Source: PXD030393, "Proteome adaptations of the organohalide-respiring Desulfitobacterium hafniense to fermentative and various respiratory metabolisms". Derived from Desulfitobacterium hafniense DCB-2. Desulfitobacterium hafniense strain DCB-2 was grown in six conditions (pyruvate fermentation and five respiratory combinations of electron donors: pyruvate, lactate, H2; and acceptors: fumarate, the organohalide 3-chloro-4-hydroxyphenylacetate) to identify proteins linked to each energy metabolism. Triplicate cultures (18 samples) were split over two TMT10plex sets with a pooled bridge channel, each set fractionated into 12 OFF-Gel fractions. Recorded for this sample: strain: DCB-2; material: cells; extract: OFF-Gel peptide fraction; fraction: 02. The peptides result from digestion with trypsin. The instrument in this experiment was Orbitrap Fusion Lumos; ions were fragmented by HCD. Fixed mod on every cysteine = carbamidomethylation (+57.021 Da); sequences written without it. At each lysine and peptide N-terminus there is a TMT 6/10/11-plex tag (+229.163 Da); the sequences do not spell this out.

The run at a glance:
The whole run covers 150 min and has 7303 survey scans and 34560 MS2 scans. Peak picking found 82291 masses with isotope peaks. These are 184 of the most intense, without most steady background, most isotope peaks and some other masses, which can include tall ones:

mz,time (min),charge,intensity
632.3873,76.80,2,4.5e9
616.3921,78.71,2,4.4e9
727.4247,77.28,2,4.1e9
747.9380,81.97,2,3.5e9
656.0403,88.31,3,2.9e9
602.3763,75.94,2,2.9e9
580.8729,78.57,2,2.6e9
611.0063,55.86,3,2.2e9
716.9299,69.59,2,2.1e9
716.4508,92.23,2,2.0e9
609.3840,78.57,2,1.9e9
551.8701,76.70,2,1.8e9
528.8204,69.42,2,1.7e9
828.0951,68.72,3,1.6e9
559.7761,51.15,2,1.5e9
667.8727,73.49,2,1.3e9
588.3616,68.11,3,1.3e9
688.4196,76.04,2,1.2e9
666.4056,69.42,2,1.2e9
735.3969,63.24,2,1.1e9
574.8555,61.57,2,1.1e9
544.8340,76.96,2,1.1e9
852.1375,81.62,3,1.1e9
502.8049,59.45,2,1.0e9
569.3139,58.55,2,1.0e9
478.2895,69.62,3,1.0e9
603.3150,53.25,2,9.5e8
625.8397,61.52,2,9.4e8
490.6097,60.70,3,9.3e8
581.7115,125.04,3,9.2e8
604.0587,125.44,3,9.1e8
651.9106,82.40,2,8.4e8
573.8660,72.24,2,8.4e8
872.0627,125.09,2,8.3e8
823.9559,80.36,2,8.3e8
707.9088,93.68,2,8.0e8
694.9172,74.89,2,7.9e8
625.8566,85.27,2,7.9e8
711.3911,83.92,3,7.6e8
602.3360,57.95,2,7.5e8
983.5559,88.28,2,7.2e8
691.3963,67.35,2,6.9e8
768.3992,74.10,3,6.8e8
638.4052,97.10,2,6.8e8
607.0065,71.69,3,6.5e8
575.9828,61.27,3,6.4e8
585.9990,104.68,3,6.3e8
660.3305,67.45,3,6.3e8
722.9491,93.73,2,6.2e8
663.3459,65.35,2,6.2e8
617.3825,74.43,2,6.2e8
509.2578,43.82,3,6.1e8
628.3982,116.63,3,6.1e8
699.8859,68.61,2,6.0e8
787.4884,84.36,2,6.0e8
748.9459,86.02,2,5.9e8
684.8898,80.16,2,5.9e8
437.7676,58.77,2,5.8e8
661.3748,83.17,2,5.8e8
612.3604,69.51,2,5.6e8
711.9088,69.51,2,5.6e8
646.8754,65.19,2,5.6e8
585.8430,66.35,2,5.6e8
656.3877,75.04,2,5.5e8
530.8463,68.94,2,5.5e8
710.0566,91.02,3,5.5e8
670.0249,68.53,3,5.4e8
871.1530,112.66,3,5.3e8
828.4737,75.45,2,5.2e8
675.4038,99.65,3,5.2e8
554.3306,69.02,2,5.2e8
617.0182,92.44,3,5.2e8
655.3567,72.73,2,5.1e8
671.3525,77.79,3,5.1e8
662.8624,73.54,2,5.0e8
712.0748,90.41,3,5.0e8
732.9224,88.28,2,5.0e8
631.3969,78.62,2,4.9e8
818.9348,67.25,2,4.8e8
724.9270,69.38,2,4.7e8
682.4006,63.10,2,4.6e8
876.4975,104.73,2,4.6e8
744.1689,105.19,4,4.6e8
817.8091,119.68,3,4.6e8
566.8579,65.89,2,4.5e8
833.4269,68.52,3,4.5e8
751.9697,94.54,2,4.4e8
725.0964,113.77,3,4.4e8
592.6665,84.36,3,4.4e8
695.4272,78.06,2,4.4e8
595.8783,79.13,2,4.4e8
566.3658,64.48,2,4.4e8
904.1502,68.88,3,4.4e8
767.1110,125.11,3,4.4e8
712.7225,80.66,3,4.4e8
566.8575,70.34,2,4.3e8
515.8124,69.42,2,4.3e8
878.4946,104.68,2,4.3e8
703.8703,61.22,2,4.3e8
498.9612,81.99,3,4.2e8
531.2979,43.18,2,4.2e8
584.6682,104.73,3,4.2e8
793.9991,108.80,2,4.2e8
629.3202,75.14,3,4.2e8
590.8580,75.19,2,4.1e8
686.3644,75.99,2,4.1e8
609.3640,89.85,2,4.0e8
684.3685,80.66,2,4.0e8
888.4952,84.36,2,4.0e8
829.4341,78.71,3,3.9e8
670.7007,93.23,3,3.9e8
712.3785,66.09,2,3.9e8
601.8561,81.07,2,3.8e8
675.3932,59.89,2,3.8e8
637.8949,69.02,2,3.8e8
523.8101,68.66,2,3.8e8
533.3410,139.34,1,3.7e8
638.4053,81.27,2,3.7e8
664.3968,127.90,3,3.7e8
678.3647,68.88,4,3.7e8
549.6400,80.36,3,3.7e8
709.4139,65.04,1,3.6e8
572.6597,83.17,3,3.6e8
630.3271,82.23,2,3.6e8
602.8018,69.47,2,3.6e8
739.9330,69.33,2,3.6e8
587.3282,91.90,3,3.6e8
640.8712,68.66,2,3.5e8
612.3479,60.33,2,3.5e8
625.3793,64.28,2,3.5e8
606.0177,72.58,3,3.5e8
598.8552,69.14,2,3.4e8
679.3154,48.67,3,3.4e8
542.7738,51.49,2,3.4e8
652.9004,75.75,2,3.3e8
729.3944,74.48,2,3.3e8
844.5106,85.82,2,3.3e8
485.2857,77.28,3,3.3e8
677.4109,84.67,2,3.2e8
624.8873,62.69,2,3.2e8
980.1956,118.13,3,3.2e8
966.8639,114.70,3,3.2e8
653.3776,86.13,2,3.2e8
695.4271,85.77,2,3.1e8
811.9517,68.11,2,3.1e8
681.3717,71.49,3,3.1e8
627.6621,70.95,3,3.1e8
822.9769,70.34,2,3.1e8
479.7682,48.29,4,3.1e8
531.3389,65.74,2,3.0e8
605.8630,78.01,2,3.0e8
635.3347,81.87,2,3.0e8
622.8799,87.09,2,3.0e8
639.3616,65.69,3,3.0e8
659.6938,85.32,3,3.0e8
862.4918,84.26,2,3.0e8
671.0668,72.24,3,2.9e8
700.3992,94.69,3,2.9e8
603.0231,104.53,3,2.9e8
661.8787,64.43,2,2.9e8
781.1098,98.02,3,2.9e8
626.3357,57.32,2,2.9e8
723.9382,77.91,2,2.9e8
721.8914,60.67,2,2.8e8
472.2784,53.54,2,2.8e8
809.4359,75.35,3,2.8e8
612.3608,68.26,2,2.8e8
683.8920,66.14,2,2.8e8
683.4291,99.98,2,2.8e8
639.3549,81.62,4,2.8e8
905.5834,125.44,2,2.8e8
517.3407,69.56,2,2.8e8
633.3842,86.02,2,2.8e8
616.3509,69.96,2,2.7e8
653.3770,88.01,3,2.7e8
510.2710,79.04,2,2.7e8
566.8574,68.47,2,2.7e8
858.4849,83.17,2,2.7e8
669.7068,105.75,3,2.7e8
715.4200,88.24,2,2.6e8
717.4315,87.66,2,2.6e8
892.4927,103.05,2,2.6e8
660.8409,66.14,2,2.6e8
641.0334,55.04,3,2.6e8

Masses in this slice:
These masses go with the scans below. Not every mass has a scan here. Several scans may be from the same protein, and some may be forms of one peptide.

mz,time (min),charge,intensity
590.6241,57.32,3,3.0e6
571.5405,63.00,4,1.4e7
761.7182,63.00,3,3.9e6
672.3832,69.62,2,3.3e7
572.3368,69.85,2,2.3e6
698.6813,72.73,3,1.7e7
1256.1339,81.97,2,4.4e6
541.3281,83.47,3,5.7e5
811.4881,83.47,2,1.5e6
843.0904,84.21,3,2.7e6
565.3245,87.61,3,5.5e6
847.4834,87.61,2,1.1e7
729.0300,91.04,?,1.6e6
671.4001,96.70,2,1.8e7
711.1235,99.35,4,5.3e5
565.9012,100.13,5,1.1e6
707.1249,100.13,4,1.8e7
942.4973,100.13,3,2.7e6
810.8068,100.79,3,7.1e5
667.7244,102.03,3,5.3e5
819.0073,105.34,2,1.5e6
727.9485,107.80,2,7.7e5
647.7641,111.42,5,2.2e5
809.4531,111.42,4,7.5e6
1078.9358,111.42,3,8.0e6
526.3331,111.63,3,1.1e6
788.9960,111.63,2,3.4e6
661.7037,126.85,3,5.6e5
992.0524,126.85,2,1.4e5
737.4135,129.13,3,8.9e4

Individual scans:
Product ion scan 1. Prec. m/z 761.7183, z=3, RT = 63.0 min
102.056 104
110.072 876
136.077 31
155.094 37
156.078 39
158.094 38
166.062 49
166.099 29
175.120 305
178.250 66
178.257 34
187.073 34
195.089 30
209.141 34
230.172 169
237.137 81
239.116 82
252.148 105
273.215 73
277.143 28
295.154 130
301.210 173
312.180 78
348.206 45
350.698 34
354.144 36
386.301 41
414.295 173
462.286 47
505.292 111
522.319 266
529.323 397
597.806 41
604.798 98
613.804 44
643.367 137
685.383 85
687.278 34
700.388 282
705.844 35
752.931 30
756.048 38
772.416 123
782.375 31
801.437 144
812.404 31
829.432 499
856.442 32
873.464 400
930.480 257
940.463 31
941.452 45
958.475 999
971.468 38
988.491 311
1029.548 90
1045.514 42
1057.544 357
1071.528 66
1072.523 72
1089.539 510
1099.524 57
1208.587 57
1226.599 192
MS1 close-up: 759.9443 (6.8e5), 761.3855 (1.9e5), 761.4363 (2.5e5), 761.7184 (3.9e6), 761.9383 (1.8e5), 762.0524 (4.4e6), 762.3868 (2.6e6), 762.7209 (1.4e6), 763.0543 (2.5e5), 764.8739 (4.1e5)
Peptide call: AIDNGEEVHTDTSYPIHR
Match confidence: 99%
Marked peaks:
* 175.120 = y1
* 312.180 = y2
* 522.319 = y4
* 685.383 = y5
* 772.416 = y6
* 873.464 = y7
* 988.491 = y8
* 1089.539 = y9
* 1226.599 = y10
* 613.804 = y10^2+
* 301.210 = b1
* 414.295 = b2
* 529.323 = b3
* 643.367 = b4
* 700.388 = b5
* 829.432 = b6
* 958.475 = b7
* 1057.544 = b8
* 597.806 = b9^2+
* 705.844 = b11^2+
* 158.094 = y1-17
* 295.154 = y2-17
* 505.292 = y4-17
* 856.442 = y7-17
* 971.468 = y8-17
* 1071.528 = y9-18
* 1072.523 = y9-17
* 1208.587 = y10-18
* 604.798 = y10-18^2+
* 812.404 = b6-17
* 940.463 = b7-18
* 941.452 = b7-17
* 273.215 = a1
* 386.301 = a2
* 801.437 = a6
* 930.480 = a7
* 1029.548 = a8
* 756.048 = precursor-17^3+
* 187.073 = GE internal
* 209.141 = VH-28 internal
* 237.137 = VH internal
* 239.116 = HT internal
* 348.206 = PIH internal
* 354.144 = HTD internal
* 102.056 = immonium E
* 110.072 = immonium H
* 136.077 = immonium Y
* 230.172 = cleaved tag

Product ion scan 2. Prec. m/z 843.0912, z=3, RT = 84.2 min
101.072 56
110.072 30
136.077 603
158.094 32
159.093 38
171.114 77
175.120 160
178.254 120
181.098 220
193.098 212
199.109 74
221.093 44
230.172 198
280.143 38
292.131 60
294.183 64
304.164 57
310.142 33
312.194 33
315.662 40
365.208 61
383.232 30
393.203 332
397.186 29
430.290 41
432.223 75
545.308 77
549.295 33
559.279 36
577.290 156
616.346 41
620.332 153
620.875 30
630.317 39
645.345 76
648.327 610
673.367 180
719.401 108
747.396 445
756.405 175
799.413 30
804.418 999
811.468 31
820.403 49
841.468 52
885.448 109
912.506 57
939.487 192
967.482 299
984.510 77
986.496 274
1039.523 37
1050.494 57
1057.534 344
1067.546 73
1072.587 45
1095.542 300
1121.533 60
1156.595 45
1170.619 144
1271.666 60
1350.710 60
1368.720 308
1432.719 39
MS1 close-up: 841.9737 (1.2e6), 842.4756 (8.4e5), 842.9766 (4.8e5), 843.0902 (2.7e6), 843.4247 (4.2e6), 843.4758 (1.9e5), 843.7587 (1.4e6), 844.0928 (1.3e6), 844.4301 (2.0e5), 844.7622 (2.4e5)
Peptide call: M[+31.9898]PSAVGYQPTLATEM[+15.9949]GALQER
Match confidence: 90%
Marked peaks:
* 175.120 = y1
* 304.164 = y2
* 432.223 = y3
* 545.308 = y4
* 616.346 = y5
* 673.367 = y6
* 820.403 = y7
* 1050.494 = y9
* 1121.533 = y10
* 1432.719 = y13
* 393.203 = b1
* 577.290 = b3
* 648.327 = b4
* 747.396 = b5
* 804.418 = b6
* 967.482 = b7
* 1095.542 = b8
* 158.094 = y1-17
* 756.405 = y7-64
* 885.448 = y8-64
* 986.496 = y9-64
* 1057.534 = y10-64
* 1170.619 = y11-64
* 1271.666 = y12-64
* 1368.720 = y13-64
* 559.279 = b3-18
* 630.317 = b4-18
* 365.208 = a1
* 549.295 = a3
* 620.332 = a4
* 719.401 = a5
* 939.487 = a7
* 1067.546 = a8
* 171.114 = AV internal
* 181.098 = PT-18 internal
* 193.098 = GY-28 internal
* 199.109 = PT internal
* 221.093 = GY internal
* 292.131 = YQ internal
* 294.183 = PTL-18 internal
* 312.194 = PTL internal
* 383.232 = PTLA internal
* 101.072 = immonium Q
* 136.077 = immonium Y
* 230.172 = cleaved tag

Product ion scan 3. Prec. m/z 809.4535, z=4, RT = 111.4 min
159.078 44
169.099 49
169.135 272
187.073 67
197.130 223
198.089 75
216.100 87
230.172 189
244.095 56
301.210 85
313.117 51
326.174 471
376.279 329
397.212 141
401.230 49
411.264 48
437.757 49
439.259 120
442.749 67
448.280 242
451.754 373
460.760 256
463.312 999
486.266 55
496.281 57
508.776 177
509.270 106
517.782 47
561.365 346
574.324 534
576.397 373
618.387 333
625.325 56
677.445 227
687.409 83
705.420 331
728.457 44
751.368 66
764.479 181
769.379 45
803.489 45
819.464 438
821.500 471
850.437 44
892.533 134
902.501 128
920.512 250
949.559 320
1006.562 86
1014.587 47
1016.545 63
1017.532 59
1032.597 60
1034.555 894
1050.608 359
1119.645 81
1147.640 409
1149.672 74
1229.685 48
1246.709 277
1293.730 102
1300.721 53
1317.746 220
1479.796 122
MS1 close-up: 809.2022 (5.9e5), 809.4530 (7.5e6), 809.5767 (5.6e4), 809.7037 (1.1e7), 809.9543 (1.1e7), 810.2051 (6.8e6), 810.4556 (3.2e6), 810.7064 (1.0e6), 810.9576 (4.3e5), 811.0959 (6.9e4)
Peptide call: AFLGSNTNLVAPVEIGEGSVTGAGSTISK
Match confidence: 99%
Marked peaks:
* 376.279 = y1
* 463.312 = y2
* 576.397 = y3
* 677.445 = y4
* 764.479 = y5
* 821.500 = y6
* 892.533 = y7
* 949.559 = y8
* 1050.608 = y9
* 1149.672 = y10
* 1293.730 = y12
* 1479.796 = y14
* 301.210 = b1
* 448.280 = b2
* 561.365 = b3
* 618.387 = b4
* 705.420 = b5
* 819.464 = b6
* 920.512 = b7
* 1034.555 = b8
* 1147.640 = b9
* 1246.709 = b10
* 1317.746 = b11
* 803.489 = y6-18
* 1032.597 = y9-18
* 687.409 = b5-18
* 902.501 = b7-18
* 1016.545 = b8-18
* 1017.532 = b8-17
* 1229.685 = b10-17
* 1300.721 = b11-17
* 1006.562 = a8
* 1119.645 = a9
* 159.078 = TG internal
* 169.099 = AP internal
* 169.135 = PV-28 internal
* 187.073 = GE internal
* 197.130 = PV internal
* 198.089 = NT-18 internal
* 216.100 = NT internal
* 244.095 = GEG internal
* 326.174 = PVE internal
* 397.212 = APVE internal
* 439.259 = PVEI internal
* 496.281 = PVEIG internal
* 625.325 = PVEIGE internal
* 230.172 = cleaved tag

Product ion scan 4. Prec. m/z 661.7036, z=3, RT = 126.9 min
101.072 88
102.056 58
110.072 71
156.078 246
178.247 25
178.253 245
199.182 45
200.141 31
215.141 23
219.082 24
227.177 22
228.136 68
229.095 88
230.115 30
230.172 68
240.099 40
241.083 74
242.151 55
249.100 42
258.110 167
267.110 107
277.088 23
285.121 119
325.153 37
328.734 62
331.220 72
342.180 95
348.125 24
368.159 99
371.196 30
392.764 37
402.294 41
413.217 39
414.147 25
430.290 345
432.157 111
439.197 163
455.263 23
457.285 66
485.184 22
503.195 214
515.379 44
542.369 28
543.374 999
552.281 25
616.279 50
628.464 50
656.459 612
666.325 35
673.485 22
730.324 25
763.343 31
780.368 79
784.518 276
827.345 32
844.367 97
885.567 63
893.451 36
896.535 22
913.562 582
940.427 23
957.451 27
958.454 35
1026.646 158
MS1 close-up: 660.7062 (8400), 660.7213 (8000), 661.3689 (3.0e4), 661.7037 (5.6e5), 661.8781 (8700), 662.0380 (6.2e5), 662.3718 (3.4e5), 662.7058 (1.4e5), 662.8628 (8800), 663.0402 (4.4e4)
Peptide call: TVLIQELINNIAM[+15.9949]EH
Match confidence: 99%
Marked peaks:
* 156.078 = y1
* 285.121 = y2
* 432.157 = y3
* 503.195 = y4
* 616.279 = y5
* 730.324 = y6
* 844.367 = y7
* 957.451 = y8
* 331.220 = b1
* 430.290 = b2
* 543.374 = b3
* 656.459 = b4
* 784.518 = b5
* 913.562 = b6
* 1026.646 = b7
* 267.110 = y2-18
* 368.159 = y3-64
* 414.147 = y3-18
* 439.197 = y4-64
* 485.184 = y4-18
* 552.281 = y5-64
* 666.325 = y6-64
* 780.368 = y7-64
* 827.345 = y7-17
* 893.451 = y8-64
* 940.427 = y8-17
* 896.535 = b6-17
* 402.294 = a2
* 515.379 = a3
* 628.464 = a4
* 885.567 = a6
* 199.182 = LI-28 internal
* 200.141 = IN-28 internal
* 219.082 = AM[+15.9949] internal
* 227.177 = LI internal
* 228.136 = IN internal
* 229.095 = NN internal
* 230.115 = QE-28 internal
* 240.099 = QE-18 internal
* 242.151 = IQ internal
* 258.110 = QE internal
* 277.088 = M[+15.9949]E internal
* 342.180 = INN internal
* 348.125 = AM[+15.9949]E internal
* 371.196 = IQE internal
* 413.217 = NNIA internal
* 455.263 = LINN internal
* 101.072 = immonium Q
* 102.056 = immonium E
* 110.072 = immonium H
* 230.172 = cleaved tag

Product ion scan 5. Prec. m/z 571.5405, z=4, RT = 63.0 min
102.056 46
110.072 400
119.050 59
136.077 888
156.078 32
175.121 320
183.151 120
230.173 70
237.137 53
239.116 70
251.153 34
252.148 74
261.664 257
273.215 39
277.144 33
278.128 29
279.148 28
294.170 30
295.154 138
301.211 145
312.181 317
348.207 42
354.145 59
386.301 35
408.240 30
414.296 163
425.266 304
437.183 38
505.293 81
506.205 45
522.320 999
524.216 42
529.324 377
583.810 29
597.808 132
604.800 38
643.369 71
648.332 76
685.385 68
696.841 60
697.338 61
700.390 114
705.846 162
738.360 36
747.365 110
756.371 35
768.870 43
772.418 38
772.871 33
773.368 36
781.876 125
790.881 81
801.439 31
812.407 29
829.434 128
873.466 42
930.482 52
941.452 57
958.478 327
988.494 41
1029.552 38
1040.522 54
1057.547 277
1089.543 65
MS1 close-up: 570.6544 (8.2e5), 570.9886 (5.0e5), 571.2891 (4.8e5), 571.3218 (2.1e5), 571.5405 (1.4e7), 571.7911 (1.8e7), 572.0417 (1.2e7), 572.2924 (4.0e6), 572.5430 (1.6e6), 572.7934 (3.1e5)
Same neutral mass as scan 1, at another charge and at about the same time. The peaks in common include that scan's y1, y2, y4, y5, y6, y7, y8 and y9.
Peptide call: AIDNGEEVHTDTSYPIHR
Match confidence: 99%
Marked peaks:
* 175.121 = y1
* 312.181 = y2
* 425.266 = y3
* 522.320 = y4
* 261.664 = y4^2+
* 685.385 = y5
* 772.418 = y6
* 873.466 = y7
* 988.494 = y8
* 1089.543 = y9
* 301.211 = b1
* 414.296 = b2
* 529.324 = b3
* 643.369 = b4
* 700.390 = b5
* 829.434 = b6
* 958.478 = b7
* 1057.547 = b8
* 597.808 = b9^2+
* 648.332 = b10^2+
* 705.846 = b11^2+
* 756.371 = b12^2+
* 294.170 = y2-18
* 295.154 = y2-17
* 408.240 = y3-17
* 505.293 = y4-17
* 604.800 = y10-18^2+
* 812.407 = b6-17
* 941.452 = b7-17
* 1040.522 = b8-17
* 696.841 = b11-18^2+
* 697.338 = b11-17^2+
* 747.365 = b12-18^2+
* 790.881 = b13-18^2+
* 273.215 = a1
* 386.301 = a2
* 801.439 = a6
* 930.482 = a7
* 1029.552 = a8
* 237.137 = VH internal
* 239.116 = HT internal
* 251.153 = IH internal
* 348.207 = PIH internal
* 354.145 = HTD internal
* 102.056 = immonium E
* 110.072 = immonium H
* 136.077 = immonium Y
* 230.173 = cleaved tag

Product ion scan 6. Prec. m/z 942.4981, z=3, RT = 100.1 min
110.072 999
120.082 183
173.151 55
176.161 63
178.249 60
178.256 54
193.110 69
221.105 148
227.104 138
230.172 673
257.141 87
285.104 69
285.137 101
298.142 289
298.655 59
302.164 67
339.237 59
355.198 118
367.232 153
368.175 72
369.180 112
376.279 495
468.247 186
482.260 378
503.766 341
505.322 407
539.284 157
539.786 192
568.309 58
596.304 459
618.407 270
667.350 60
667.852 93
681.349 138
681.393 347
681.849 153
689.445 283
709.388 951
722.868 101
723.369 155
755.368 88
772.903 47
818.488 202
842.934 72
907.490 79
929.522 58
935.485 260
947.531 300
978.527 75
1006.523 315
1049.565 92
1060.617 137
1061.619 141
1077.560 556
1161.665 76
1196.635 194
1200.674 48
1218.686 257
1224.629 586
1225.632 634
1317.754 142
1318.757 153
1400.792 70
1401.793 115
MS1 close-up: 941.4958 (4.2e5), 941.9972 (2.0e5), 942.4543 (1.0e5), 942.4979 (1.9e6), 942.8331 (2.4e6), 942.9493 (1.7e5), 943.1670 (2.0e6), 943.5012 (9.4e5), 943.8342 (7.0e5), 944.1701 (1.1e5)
Peptide call: HDNLPEAAFHM[+15.9949]VGTIEEAIEK
Match confidence: 99%
Marked peaks:
* 376.279 = y1
* 505.322 = y2
* 618.407 = y3
* 689.445 = y4
* 818.488 = y5
* 947.531 = y6
* 1060.617 = y7
* 1161.665 = y8
* 1218.686 = y9
* 1317.754 = y10
* 367.232 = b1
* 482.260 = b2
* 596.304 = b3
* 298.655 = b3^2+
* 709.388 = b4
* 355.198 = b4^2+
* 935.485 = b6
* 468.247 = b6^2+
* 1006.523 = b7
* 503.766 = b7^2+
* 1077.560 = b8
* 539.284 = b8^2+
* 1224.629 = b9
* 681.349 = b10^2+
* 929.522 = y6-18
* 1200.674 = y9-18
* 1400.792 = y11-64
* 339.237 = a1
* 568.309 = a3
* 681.393 = a4
* 907.490 = a6
* 978.527 = a7
* 1049.565 = a8
* 1196.635 = a9
* 227.104 = PE internal
* 257.141 = FH-28 internal
* 285.104 = HM[+15.9949] internal
* 285.137 = FH internal
* 298.142 = PEA internal
* 369.180 = PEAA internal
* 110.072 = immonium H
* 120.082 = immonium F
* 230.172 = cleaved tag
* 539.786 = b8^2+ isotope
* 681.849 = b10^2+ isotope
* 1061.619 = y7 isotope
* 1225.632 = b9 isotope
* 1318.757 = y10 isotope
* 1401.793 = y11-64 isotope

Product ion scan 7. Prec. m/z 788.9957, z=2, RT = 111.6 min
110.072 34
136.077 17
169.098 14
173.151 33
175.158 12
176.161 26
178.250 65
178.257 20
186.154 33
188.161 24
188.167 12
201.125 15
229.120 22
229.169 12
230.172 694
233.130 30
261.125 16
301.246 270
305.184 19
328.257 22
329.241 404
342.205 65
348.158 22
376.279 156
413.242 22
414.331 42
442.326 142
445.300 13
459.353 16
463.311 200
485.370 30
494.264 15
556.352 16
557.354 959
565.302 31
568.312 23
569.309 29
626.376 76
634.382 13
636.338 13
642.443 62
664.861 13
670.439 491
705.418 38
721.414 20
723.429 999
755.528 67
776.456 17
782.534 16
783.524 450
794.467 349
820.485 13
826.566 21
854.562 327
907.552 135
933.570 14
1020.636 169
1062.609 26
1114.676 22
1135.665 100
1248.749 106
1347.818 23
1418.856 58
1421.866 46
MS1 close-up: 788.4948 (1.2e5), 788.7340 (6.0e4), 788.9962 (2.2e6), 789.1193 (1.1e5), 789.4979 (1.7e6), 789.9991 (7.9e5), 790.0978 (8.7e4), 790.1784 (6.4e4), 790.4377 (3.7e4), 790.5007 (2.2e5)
Peptide call: VIDLLAPYSK
Match confidence: 99%
Marked peaks:
* 376.279 = y1
* 463.311 = y2
* 626.376 = y3
* 723.429 = y4
* 794.467 = y5
* 907.552 = y6
* 1020.636 = y7
* 1135.665 = y8
* 1248.749 = y9
* 329.241 = b1
* 442.326 = b2
* 557.354 = b3
* 670.439 = b4
* 783.524 = b5
* 854.562 = b6
* 1114.676 = b8
* 445.300 = y2-18
* 705.418 = y4-18
* 776.456 = y5-18
* 301.246 = a1
* 414.331 = a2
* 642.443 = a4
* 755.528 = a5
* 826.566 = a6
* 169.098 = AP internal
* 201.125 = ID-28 internal
* 229.120 = ID internal
* 233.130 = PY-28 internal
* 261.125 = PY internal
* 342.205 = IDL internal
* 348.158 = PYS internal
* 413.242 = DLLA internal
* 136.077 = immonium Y
* 230.172 = cleaved tag

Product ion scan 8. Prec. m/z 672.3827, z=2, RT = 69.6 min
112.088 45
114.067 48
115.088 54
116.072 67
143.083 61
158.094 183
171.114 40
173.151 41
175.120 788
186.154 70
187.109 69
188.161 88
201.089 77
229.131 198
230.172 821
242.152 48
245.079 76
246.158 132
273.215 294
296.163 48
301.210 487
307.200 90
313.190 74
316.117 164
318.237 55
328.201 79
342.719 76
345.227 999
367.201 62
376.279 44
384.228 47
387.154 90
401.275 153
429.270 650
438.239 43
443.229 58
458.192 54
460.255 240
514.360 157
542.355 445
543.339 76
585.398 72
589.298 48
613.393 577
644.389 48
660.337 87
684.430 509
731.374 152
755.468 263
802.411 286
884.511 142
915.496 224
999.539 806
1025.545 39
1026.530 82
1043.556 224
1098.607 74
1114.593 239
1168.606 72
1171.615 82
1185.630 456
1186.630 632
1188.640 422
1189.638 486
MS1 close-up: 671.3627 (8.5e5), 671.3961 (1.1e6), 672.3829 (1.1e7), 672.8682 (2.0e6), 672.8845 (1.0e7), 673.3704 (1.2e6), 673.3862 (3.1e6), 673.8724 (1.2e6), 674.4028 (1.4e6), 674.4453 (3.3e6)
Peptide call: AQLAAAEDVAR
Match confidence: 99%
Marked peaks:
* 175.120 = y1
* 246.158 = y2
* 345.227 = y3
* 460.255 = y4
* 589.298 = y5
* 660.337 = y6
* 731.374 = y7
* 802.411 = y8
* 915.496 = y9
* 1043.556 = y10
* 301.210 = b1
* 429.270 = b2
* 542.355 = b3
* 613.393 = b4
* 684.430 = b5
* 755.468 = b6
* 884.511 = b7
* 999.539 = b8
* 1098.607 = b9
* 158.094 = y1-17
* 229.131 = y2-17
* 328.201 = y3-17
* 443.229 = y4-17
* 1025.545 = y10-18
* 1026.530 = y10-17
* 273.215 = a1
* 401.275 = a2
* 514.360 = a3
* 585.398 = a4
* 115.088 = AA-28 internal
* 143.083 = AA internal
* 171.114 = VA internal
* 201.089 = AE internal
* 242.152 = QL internal
* 245.079 = ED internal
* 313.190 = QLA internal
* 316.117 = AED internal
* 384.228 = QLAA internal
* 387.154 = AAED internal
* 112.088 = immonium R-17
* 230.172 = cleaved tag

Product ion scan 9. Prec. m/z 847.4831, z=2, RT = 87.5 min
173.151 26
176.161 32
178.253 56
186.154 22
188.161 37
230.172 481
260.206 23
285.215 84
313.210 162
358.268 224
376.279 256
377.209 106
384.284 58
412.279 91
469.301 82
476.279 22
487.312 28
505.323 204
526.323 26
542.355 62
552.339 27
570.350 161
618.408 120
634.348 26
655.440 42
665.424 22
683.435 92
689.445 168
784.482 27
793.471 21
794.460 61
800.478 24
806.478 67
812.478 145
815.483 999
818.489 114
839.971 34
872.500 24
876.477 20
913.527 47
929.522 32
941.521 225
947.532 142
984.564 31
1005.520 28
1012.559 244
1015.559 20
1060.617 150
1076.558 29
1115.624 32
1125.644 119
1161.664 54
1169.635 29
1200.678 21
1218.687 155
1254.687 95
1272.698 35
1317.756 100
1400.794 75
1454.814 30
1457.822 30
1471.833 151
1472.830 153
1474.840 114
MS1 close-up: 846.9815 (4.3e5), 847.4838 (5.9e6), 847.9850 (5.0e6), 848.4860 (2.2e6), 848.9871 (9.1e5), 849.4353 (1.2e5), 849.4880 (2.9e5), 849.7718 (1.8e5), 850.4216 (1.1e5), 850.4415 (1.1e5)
Compared with scan 6, this peptide measures about 1131.52 Da lighter. The peaks in common include scan 6's y3, y4, y5, y6, y7, y8, y9 and y10.
Peptide call: M[+15.9949]VGTIEEAIEK
Match confidence: 99%
Marked peaks:
* 376.279 = y1
* 505.323 = y2
* 618.408 = y3
* 689.445 = y4
* 818.489 = y5
* 947.532 = y6
* 1060.617 = y7
* 1161.664 = y8
* 1218.687 = y9
* 1317.756 = y10
* 377.209 = b1
* 476.279 = b2
* 634.348 = b4
* 876.477 = b6
* 1005.520 = b7
* 1076.558 = b8
* 358.268 = y1-18
* 487.312 = y2-18
* 800.478 = y5-18
* 929.522 = y6-18
* 1200.678 = y9-18
* 412.279 = b2-64
* 469.301 = b3-64
* 570.350 = b4-64
* 683.435 = b5-64
* 812.478 = b6-64
* 941.521 = b7-64
* 1012.559 = b8-64
* 1125.644 = b9-64
* 1254.687 = b10-64
* 815.483 = precursor-64^2+
* 230.172 = cleaved tag

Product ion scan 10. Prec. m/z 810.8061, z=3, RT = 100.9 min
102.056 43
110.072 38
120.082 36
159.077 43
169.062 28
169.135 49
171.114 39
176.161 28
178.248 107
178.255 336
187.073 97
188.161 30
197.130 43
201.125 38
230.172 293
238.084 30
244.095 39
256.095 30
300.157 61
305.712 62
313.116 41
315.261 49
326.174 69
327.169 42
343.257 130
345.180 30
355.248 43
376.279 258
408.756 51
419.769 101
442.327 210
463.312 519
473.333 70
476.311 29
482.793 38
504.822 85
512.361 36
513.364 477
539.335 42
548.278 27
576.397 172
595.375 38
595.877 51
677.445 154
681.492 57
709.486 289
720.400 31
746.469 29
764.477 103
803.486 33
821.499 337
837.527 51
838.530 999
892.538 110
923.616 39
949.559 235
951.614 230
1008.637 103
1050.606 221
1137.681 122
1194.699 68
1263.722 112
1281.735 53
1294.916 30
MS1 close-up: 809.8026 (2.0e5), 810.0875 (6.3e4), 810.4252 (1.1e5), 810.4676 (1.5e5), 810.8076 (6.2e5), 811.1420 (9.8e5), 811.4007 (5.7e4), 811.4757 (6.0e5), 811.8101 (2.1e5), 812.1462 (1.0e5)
Against scan 3, the neutral mass is about 804.39 Da lighter. Recurring here: scan 3's y2, y3, y4, y5, y6, y7, y8 and y9. Shifted by that mass: scan 3's b9 to 343.257 (b1 here), b10 to 442.327 (b2 here), b11 to 513.364 (b3 here).
Peptide call: LVAPVEIGEGSVTGAGSTISK
Match confidence: 99%
Marked peaks:
* 376.279 = y1
* 463.312 = y2
* 576.397 = y3
* 677.445 = y4
* 764.477 = y5
* 821.499 = y6
* 892.538 = y7
* 949.559 = y8
* 1050.606 = y9
* 343.257 = b1
* 442.327 = b2
* 513.364 = b3
* 709.486 = b5
* 838.530 = b6
* 951.614 = b7
* 1008.637 = b8
* 1137.681 = b9
* 1194.699 = b10
* 1281.735 = b11
* 746.469 = y5-18
* 803.486 = y6-18
* 1263.722 = b11-18
* 315.261 = a1
* 681.492 = a5
* 923.616 = a7
* 159.077 = TG internal
* 169.062 = GE-18 internal
* 169.135 = PV-28 internal
* 171.114 = VA internal
* 187.073 = GE internal
* 197.130 = PV internal
* 201.125 = VT internal
* 244.095 = GEG internal
* 300.157 = EIG internal
* 326.174 = PVE internal
* 345.180 = GSVT internal
* 102.056 = immonium E
* 230.172 = cleaved tag

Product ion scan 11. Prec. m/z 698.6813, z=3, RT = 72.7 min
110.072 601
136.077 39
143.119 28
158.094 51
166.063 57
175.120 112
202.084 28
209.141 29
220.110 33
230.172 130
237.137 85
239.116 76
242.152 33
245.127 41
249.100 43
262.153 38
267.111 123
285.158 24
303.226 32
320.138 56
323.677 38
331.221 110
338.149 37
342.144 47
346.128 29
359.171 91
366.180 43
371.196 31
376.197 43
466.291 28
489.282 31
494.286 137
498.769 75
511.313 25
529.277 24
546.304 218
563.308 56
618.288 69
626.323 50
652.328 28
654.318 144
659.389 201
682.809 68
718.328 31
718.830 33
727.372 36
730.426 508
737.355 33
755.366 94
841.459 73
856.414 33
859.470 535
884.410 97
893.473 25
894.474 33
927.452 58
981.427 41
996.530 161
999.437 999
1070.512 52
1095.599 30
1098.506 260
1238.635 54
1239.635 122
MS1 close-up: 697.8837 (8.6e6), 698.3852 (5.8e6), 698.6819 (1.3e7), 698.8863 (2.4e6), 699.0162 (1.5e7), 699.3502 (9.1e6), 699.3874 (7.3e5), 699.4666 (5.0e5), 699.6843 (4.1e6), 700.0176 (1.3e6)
Peptide call: TYCTEDVHEALGINSR
Match confidence: 99%
Marked peaks:
* 175.120 = y1
* 262.153 = y2
* 376.197 = y3
* 489.282 = y4
* 546.304 = y5
* 659.389 = y6
* 730.426 = y7
* 859.470 = y8
* 996.530 = y9
* 498.769 = y9^2+
* 1095.599 = y10
* 331.221 = b1
* 494.286 = b2
* 654.318 = b3
* 755.366 = b4
* 884.410 = b5
* 999.437 = b6
* 1098.506 = b7
* 618.288 = b8^2+
* 682.809 = b9^2+
* 718.328 = b10^2+
* 158.094 = y1-17
* 245.127 = y2-17
* 359.171 = y3-17
* 529.277 = y5-17
* 841.459 = y8-18
* 737.355 = b4-18
* 981.427 = b6-18
* 303.226 = a1
* 466.291 = a2
* 626.323 = a3
* 727.372 = a4
* 856.414 = a5
* 1070.512 = a7
* 202.084 = NS internal
* 209.141 = VH-28 internal
* 237.137 = VH internal
* 239.116 = HE-28 internal
* 242.152 = ALG internal
* 249.100 = HE-18 internal
* 267.111 = HE internal
* 285.158 = GIN internal
* 320.138 = HEA-18 internal
* 338.149 = HEA internal
* 346.128 = TED internal
* 366.180 = VHE internal
* 371.196 = EALG internal
* 110.072 = immonium H
* 136.077 = immonium Y
* 230.172 = cleaved tag
* 718.830 = b10^2+ isotope

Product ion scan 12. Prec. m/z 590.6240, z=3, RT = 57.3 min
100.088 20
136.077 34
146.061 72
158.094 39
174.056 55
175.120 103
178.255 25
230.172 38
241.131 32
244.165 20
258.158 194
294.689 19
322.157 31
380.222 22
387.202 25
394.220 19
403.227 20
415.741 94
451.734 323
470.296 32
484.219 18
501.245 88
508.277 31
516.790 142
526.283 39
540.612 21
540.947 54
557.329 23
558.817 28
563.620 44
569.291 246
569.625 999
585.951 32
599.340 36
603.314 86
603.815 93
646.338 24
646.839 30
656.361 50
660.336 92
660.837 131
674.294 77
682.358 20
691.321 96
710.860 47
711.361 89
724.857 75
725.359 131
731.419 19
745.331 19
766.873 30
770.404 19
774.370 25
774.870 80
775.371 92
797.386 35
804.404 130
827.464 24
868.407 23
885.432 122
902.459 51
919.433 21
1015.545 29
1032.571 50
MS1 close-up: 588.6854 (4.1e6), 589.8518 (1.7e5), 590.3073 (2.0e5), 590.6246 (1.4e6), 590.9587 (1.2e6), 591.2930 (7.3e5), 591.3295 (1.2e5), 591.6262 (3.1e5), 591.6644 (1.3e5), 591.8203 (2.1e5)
Peptide call: TREGNDLW[+3.9949]NEM[+15.9949]R
Match confidence: 90%
Marked peaks:
* 175.120 = y1
* 322.157 = y2
* 868.407 = y6
* 244.165 = b2^2+
* 394.220 = b5^2+
* 902.459 = b6
* 451.734 = b6^2+
* 1015.545 = b7
* 508.277 = b7^2+
* 603.314 = b8^2+
* 660.336 = b9^2+
* 724.857 = b10^2+
* 158.094 = y1-17
* 258.158 = y2-64
* 387.202 = y3-64
* 501.245 = y4-64
* 691.321 = y5-64
* 804.404 = y6-64
* 919.433 = y7-64
* 470.296 = b2-17
* 599.340 = b3-17
* 656.361 = b4-17
* 770.404 = b5-17
* 885.432 = b6-17
* 569.291 = precursor-64^3+
* 230.172 = cleaved tag
* 603.815 = b8^2+ isotope
* 660.837 = b9^2+ isotope
* 725.359 = b10^2+ isotope

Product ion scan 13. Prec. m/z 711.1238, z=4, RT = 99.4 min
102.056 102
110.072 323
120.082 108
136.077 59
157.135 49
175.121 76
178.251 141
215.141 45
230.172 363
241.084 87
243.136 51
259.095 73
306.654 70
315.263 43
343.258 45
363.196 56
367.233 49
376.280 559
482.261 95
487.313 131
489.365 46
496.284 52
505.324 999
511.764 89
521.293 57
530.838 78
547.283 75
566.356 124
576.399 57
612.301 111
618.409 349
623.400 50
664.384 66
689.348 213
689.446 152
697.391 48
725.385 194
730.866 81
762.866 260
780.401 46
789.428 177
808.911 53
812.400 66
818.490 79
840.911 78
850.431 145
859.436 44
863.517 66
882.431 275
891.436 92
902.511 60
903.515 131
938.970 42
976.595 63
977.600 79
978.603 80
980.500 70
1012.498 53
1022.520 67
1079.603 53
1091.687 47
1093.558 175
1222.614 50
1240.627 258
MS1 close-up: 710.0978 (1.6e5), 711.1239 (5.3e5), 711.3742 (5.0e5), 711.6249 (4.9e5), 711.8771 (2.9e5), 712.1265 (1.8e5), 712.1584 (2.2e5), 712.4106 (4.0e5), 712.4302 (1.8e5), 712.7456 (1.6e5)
Peptide call: no peptide assigned

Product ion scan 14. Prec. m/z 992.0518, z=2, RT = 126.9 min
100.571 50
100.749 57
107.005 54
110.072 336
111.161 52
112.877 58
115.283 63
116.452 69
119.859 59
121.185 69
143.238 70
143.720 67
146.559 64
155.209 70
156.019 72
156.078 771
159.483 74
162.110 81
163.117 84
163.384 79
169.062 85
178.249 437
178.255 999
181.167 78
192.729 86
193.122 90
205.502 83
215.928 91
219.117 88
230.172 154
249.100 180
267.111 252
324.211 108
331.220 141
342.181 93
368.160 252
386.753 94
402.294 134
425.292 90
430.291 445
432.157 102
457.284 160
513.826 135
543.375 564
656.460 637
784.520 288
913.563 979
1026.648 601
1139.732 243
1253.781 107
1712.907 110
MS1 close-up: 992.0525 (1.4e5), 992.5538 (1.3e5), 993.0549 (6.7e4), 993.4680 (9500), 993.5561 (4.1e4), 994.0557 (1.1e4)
Same neutral mass as scan 4, at another charge and at about the same time. Shared peaks include that scan's b2, b3, b4, b5, b6, b7, y1 and y3.
Peptide call: TVLIQELINNIAM[+15.9949]EH
Match confidence: 99%
Marked peaks:
* 156.078 = y1
* 432.157 = y3
* 331.220 = b1
* 430.291 = b2
* 543.375 = b3
* 656.460 = b4
* 784.520 = b5
* 913.563 = b6
* 1026.648 = b7
* 1139.732 = b8
* 1253.781 = b9
* 267.111 = y2-18
* 368.160 = y3-64
* 402.294 = a2
* 342.181 = INN internal
* 110.072 = immonium H
* 230.172 = cleaved tag

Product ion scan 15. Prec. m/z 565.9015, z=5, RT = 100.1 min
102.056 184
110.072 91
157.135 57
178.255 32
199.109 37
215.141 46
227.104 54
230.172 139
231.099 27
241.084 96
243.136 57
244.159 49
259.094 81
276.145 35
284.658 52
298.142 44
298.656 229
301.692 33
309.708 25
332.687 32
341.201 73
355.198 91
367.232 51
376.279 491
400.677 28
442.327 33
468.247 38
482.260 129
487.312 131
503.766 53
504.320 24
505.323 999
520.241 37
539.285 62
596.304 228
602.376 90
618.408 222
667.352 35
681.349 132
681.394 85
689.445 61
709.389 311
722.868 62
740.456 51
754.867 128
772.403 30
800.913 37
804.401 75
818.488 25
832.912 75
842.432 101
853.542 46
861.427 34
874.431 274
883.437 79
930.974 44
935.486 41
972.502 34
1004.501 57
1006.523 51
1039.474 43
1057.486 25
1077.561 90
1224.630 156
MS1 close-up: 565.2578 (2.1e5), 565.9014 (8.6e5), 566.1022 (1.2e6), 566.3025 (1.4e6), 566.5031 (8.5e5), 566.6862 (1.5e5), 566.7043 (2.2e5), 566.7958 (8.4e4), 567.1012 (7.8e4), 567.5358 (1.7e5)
The same neutral mass as scan 6, at another charge and at about the same time. Recurring here: scan 6's b8^2+, b9, b10^2+, y1, y2, y3, y4 and y5.
Peptide call: HDNLPEAAFHM[+15.9949]VGTIEEAIEK
Match confidence: 99%
Marked peaks:
* 376.279 = y1
* 505.323 = y2
* 618.408 = y3
* 309.708 = y3^2+
* 689.445 = y4
* 818.488 = y5
* 367.232 = b1
* 482.260 = b2
* 596.304 = b3
* 298.656 = b3^2+
* 709.389 = b4
* 355.198 = b4^2+
* 935.486 = b6
* 468.247 = b6^2+
* 1006.523 = b7
* 503.766 = b7^2+
* 1077.561 = b8
* 539.285 = b8^2+
* 1224.630 = b9
* 681.349 = b10^2+
* 754.867 = b11^2+
* 804.401 = b12^2+
* 832.912 = b13^2+
* 883.437 = b14^2+
* 1004.501 = b16^2+
* 487.312 = y2-18
* 244.159 = y2-18^2+
* 874.431 = b14-18^2+
* 930.974 = b15-18^2+
* 681.394 = a4
* 199.109 = PE-28 internal
* 215.141 = TI internal
* 227.104 = PE internal
* 231.099 = EE-28 internal
* 241.084 = EE-18 internal
* 243.136 = IE internal
* 259.094 = EE internal
* 298.142 = PEA internal
* 102.056 = immonium E
* 110.072 = immonium H
* 230.172 = cleaved tag

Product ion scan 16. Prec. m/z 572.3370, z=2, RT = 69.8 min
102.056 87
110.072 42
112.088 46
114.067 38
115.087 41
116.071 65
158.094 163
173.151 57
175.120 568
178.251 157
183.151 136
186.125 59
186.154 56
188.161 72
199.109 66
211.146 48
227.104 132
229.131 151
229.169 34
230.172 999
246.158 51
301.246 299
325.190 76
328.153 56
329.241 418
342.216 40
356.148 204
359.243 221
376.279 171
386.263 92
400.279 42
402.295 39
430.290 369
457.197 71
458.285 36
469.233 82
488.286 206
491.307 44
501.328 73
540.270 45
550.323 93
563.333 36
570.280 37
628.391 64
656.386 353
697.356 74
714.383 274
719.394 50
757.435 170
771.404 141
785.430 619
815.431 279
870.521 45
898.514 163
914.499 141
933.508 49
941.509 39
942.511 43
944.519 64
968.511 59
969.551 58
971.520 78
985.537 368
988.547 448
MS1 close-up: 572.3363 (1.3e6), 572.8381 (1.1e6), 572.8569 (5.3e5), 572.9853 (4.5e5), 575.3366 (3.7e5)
Peptide call: VTPEELAR
Match confidence: 99%
Marked peaks:
* 175.120 = y1
* 246.158 = y2
* 359.243 = y3
* 488.286 = y4
* 714.383 = y6
* 815.431 = y7
* 329.241 = b1
* 430.290 = b2
* 656.386 = b4
* 785.430 = b5
* 898.514 = b6
* 969.551 = b7
* 158.094 = y1-17
* 229.131 = y2-17
* 342.216 = y3-17
* 697.356 = y6-17
* 301.246 = a1
* 402.295 = a2
* 628.391 = a4
* 757.435 = a5
* 870.521 = a6
* 563.333 = precursor-18^2+
* 199.109 = TP internal
* 227.104 = PE internal
* 328.153 = TPE internal
* 356.148 = PEE internal
* 457.197 = TPEE internal
* 469.233 = PEEL internal
* 540.270 = PEELA internal
* 102.056 = immonium E
* 112.088 = immonium R-17
* 230.172 = cleaved tag

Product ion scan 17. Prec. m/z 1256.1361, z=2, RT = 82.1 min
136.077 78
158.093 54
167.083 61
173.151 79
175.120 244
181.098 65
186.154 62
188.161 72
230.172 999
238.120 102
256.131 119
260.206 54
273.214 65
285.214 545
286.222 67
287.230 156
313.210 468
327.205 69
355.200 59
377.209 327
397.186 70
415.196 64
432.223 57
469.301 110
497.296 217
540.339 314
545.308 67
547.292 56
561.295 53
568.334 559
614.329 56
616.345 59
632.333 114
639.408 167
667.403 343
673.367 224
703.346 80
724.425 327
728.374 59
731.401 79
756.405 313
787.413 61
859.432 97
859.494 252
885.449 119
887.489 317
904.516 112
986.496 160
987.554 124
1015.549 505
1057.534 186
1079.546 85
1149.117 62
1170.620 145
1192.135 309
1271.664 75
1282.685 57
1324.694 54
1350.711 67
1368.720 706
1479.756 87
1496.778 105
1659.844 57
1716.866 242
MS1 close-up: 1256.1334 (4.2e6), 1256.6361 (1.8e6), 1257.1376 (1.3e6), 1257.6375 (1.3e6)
Relative to scan 2, this peptide measures about 15.99 Da lighter. The peaks in common include scan 2's y1, y3, y4, y5 and y6. Moved by the same mass: that scan's b1 to 377.209, b3 to 561.295, b4 to 632.333, b5 to 731.401, b8 to 1079.546.
Peptide call: M[+15.9949]PSAVGYQPTLATEM[+15.9949]GALQER
Match confidence: 90%
Marked peaks:
* 175.120 = y1
* 432.223 = y3
* 545.308 = y4
* 616.345 = y5
* 673.367 = y6
* 377.209 = b1
* 561.295 = b3
* 632.333 = b4
* 731.401 = b5
* 1079.546 = b8
* 158.093 = y1-17
* 415.196 = y3-17
* 756.405 = y7-64
* 885.449 = y8-64
* 986.496 = y9-64
* 1057.534 = y10-64
* 1170.620 = y11-64
* 1271.664 = y12-64
* 1368.720 = y13-64
* 1496.778 = y14-64
* 1659.844 = y15-64
* 1716.866 = y16-64
* 497.296 = b3-64
* 568.334 = b4-64
* 667.403 = b5-64
* 724.425 = b6-64
* 887.489 = b7-64
* 1015.549 = b8-64
* 136.077 = immonium Y
* 230.172 = cleaved tag

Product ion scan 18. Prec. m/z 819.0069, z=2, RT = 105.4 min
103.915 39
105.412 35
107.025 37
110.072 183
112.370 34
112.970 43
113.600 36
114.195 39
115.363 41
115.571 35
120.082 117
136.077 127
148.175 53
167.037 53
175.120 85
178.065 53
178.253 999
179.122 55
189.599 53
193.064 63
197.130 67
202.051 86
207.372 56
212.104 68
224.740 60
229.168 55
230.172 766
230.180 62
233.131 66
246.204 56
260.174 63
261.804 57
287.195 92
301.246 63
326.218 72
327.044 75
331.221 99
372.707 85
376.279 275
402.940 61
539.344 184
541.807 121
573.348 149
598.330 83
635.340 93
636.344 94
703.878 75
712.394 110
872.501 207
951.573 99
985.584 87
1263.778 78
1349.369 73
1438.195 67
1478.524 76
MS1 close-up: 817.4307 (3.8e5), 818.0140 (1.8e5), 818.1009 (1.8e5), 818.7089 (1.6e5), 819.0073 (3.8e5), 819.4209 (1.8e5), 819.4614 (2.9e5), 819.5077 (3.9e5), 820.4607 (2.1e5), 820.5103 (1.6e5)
Peptide call: TLEIEGIIYK
Match confidence: 90%
Marked peaks:
* 376.279 = y1
* 539.344 = y2
* 951.573 = y6
* 331.221 = b1
* 573.348 = b3
* 872.501 = b6
* 985.584 = b7
* 136.077 = immonium Y
* 230.172 = cleaved tag

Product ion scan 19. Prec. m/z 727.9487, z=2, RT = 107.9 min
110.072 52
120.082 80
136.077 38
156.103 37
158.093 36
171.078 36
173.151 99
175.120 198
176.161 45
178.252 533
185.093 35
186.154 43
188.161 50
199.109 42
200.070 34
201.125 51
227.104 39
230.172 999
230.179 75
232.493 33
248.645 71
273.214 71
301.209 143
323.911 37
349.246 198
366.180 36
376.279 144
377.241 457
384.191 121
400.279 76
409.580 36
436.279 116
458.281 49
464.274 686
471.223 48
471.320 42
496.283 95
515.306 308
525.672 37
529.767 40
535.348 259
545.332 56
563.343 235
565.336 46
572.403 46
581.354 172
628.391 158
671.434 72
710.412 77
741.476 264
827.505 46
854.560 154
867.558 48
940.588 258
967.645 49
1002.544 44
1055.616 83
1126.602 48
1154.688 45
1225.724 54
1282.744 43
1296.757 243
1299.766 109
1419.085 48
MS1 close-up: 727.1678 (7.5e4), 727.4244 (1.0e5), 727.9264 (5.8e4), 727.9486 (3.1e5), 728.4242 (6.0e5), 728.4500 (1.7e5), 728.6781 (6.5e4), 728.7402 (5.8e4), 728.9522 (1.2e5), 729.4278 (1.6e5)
Peptide call: AVDILLLSPER
Match confidence: 99%
Marked peaks:
* 175.120 = y1
* 827.505 = y7
* 940.588 = y8
* 1055.616 = y9
* 1154.688 = y10
* 301.209 = b1
* 400.279 = b2
* 515.306 = b3
* 628.391 = b4
* 741.476 = b5
* 854.560 = b6
* 967.645 = b7
* 158.093 = y1-17
* 384.191 = y3-17
* 471.223 = y4-17
* 273.214 = a1
* 230.172 = cleaved tag

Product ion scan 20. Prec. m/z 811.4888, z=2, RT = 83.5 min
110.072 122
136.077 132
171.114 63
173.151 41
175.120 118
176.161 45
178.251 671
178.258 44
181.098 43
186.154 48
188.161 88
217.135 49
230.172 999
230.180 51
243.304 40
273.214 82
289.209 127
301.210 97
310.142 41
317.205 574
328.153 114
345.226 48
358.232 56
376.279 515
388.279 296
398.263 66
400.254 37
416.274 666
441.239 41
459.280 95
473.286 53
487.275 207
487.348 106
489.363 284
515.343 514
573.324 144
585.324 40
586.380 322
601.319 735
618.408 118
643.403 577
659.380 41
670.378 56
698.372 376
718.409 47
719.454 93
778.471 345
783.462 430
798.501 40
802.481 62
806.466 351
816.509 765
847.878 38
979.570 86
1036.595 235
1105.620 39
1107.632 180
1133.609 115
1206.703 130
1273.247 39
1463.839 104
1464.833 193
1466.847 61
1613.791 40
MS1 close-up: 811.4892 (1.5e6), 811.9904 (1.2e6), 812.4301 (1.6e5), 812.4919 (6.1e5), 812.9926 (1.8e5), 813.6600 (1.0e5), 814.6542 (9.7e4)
Peptide call: SVVAGYPTEIK
Match confidence: 99%
Marked peaks:
* 376.279 = y1
* 489.363 = y2
* 618.408 = y3
* 719.454 = y4
* 816.509 = y5
* 979.570 = y6
* 1036.595 = y7
* 1107.632 = y8
* 1206.703 = y9
* 317.205 = b1
* 416.274 = b2
* 515.343 = b3
* 586.380 = b4
* 643.403 = b5
* 806.466 = b6
* 1133.609 = b9
* 798.501 = y5-18
* 398.263 = b2-18
* 289.209 = a1
* 388.279 = a2
* 487.348 = a3
* 778.471 = a6
* 1105.620 = a9
* 802.481 = precursor-18^2+
* 171.114 = VA internal
* 310.142 = PTE-18 internal
* 328.153 = PTE internal
* 441.239 = PTEI internal
* 136.077 = immonium Y
* 230.172 = cleaved tag

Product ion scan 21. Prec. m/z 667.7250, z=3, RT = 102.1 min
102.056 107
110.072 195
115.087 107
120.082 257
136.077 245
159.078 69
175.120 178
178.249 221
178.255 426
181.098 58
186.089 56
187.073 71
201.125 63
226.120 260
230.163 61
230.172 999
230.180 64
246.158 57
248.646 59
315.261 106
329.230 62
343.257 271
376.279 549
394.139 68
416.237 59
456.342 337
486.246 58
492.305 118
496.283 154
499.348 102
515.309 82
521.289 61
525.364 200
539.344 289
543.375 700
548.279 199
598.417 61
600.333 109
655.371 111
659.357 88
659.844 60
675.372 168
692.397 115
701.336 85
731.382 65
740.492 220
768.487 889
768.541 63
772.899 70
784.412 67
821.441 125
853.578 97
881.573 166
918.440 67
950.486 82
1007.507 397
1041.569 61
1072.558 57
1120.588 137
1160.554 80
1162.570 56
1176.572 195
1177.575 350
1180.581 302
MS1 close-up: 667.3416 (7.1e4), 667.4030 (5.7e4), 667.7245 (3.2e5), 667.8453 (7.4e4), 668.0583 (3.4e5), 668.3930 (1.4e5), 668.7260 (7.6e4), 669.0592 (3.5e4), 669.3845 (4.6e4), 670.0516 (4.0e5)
Peptide call: ILSPQILGEEH[+15.9949]YK
Match confidence: 45%
Not ruled out: ILSPQIIGEEH[+15.9949]YK (prob. 45%)
Mass alone cannot separate the I and L versions.
Marked peaks (top candidate):
* 376.279 = y1
* 539.344 = y2
* 692.397 = y3
* 821.441 = y4
* 950.486 = y5
* 1007.507 = y6
* 1120.588 = y7
* 343.257 = b1
* 456.342 = b2
* 543.375 = b3
* 768.487 = b5
* 881.573 = b6
* 675.372 = y3-17
* 525.364 = b3-18
* 315.261 = a1
* 740.492 = a5
* 853.578 = a6
* 159.078 = GE-28 internal
* 187.073 = GE internal
* 201.125 = LS internal
* 226.120 = PQ internal
* 102.056 = immonium E
* 110.072 = immonium H
* 136.077 = immonium Y
* 230.172 = cleaved tag

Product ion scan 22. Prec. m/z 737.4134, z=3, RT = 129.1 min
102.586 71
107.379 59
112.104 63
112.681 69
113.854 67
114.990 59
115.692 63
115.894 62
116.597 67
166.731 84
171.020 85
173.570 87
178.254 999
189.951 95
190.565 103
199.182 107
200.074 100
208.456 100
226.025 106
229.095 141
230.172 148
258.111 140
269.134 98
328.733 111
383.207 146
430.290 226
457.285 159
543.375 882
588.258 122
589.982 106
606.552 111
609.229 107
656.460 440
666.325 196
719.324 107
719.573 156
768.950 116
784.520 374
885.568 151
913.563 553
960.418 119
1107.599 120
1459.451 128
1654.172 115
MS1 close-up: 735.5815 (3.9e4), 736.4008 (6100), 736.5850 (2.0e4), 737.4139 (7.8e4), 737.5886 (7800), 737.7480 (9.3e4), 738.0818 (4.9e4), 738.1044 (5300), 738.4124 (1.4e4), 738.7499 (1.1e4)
Against scan 14, the neutral mass is about 227.13 Da heavier. Shared peaks include scan 14's b2, b3, b4, b5 and b6. Shifted by that mass: scan 14's y1 to 383.207 (y4 here).
Peptide call: TVLIQELINNIAM[+15.9949]EHGGL
Match confidence: 90%
Marked peaks:
* 383.207 = y4
* 430.290 = b2
* 543.375 = b3
* 656.460 = b4
* 784.520 = b5
* 913.563 = b6
* 666.325 = y7-64
* 885.568 = a6
* 230.172 = cleaved tag

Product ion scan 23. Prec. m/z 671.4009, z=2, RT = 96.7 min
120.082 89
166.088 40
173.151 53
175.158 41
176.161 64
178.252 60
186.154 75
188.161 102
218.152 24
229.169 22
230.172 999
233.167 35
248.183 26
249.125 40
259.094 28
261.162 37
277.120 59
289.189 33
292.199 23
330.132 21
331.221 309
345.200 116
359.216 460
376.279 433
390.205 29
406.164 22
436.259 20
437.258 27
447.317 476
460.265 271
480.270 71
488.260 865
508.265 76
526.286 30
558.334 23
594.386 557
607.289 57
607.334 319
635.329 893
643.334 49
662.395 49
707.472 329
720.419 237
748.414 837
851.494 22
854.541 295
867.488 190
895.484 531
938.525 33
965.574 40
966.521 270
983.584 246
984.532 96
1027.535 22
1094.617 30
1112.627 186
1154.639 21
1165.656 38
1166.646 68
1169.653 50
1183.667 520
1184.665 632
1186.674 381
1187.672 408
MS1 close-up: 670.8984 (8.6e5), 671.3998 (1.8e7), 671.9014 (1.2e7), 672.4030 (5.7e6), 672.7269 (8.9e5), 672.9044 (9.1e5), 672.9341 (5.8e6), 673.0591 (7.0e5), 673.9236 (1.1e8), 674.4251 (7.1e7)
Peptide call: EEFLFAK
Match confidence: 99%
Marked peaks:
* 376.279 = y1
* 447.317 = y2
* 594.386 = y3
* 707.472 = y4
* 854.541 = y5
* 983.584 = y6
* 359.216 = b1
* 488.260 = b2
* 635.329 = b3
* 748.414 = b4
* 895.484 = b5
* 966.521 = b6
* 965.574 = y6-18
* 331.221 = a1
* 460.265 = a2
* 607.334 = a3
* 720.419 = a4
* 867.488 = a5
* 938.525 = a6
* 662.395 = precursor-18^2+
* 233.167 = FL-28 internal
* 249.125 = EF-28 internal
* 261.162 = FL internal
* 277.120 = EF internal
* 390.205 = EFL internal
* 120.082 = immonium F
* 230.172 = cleaved tag

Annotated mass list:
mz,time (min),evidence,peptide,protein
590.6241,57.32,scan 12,TREGNDLW[+3.9949]NEM[+15.9949]R,atpD
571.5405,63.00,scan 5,AIDNGEEVHTDTSYPIHR,atpD
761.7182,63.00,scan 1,AIDNGEEVHTDTSYPIHR,atpD
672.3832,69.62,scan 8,AQLAAAEDVAR,glmU
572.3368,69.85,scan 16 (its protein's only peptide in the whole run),VTPEELAR,Radical SAM domain protein (B8FW95) (rests on one peptide)
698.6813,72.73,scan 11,TYCTEDVHEALGINSR,glmU
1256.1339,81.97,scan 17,M[+15.9949]PSAVGYQPTLATEM[+15.9949]GALQER,atpD
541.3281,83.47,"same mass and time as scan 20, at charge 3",SVVAGYPTEIK,Adenosylcobinamide kinase (B8G2F4)
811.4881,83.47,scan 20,SVVAGYPTEIK,Adenosylcobinamide kinase (B8G2F4)
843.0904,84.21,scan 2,M[+31.9898]PSAVGYQPTLATEM[+15.9949]GALQER,atpD
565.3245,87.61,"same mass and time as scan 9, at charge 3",M[+15.9949]VGTIEEAIEK,atpD
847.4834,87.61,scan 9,M[+15.9949]VGTIEEAIEK,atpD
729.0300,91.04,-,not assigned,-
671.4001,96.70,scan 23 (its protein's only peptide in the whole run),EEFLFAK,Agmatinase (B8FZG3) (rests on one peptide)
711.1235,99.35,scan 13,not assigned,-
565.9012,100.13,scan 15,HDNLPEAAFHM[+15.9949]VGTIEEAIEK,atpD
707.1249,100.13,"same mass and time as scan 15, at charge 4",HDNLPEAAFHM[+15.9949]VGTIEEAIEK,atpD
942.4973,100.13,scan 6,HDNLPEAAFHM[+15.9949]VGTIEEAIEK,atpD
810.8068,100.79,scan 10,LVAPVEIGEGSVTGAGSTISK,glmU
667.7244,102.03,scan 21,ILSPQILGEEH[+15.9949]YK (I or L uncertain),atpD
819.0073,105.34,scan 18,TLEIEGIIYK,DNA 3'-5' helicase (B8FVV2)
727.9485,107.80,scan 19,AVDILLLSPER,DNA 3'-5' helicase (B8FVV2)
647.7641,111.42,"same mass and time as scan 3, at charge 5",AFLGSNTNLVAPVEIGEGSVTGAGSTISK,glmU
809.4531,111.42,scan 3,AFLGSNTNLVAPVEIGEGSVTGAGSTISK,glmU
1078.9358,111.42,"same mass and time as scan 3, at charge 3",AFLGSNTNLVAPVEIGEGSVTGAGSTISK,glmU
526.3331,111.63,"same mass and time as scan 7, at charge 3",VIDLLAPYSK,atpD
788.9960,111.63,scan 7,VIDLLAPYSK,atpD
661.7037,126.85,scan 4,TVLIQELINNIAM[+15.9949]EH,atpD
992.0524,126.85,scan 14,TVLIQELINNIAM[+15.9949]EH,atpD
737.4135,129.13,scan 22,TVLIQELINNIAM[+15.9949]EHGGL,atpD

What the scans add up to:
- Scans 1, 2, 4, 5, 6, 7, 9, 12, 14, 15, 17, 21 and 22: 9 peptides of ATP synthase subunit beta (atpD, B8FZ34). These scans cover residues 97-114, 135-144, 159-176, 186-197, 265-285, 347-359 and 439-459 of its 465 residues.
- Scans 3, 8, 10 and 11: 4 peptides of Bifunctional protein GlmU (glmU, B8FY55). These scans cover residues 213-239 and 399-427 of its 453 residues.
- Scans 18 and 19: 2 peptides of DNA 3'-5' helicase (Dhaf_0673, B8FVV2). These scans cover residues 111-121 and 405-414 of its 695 residues.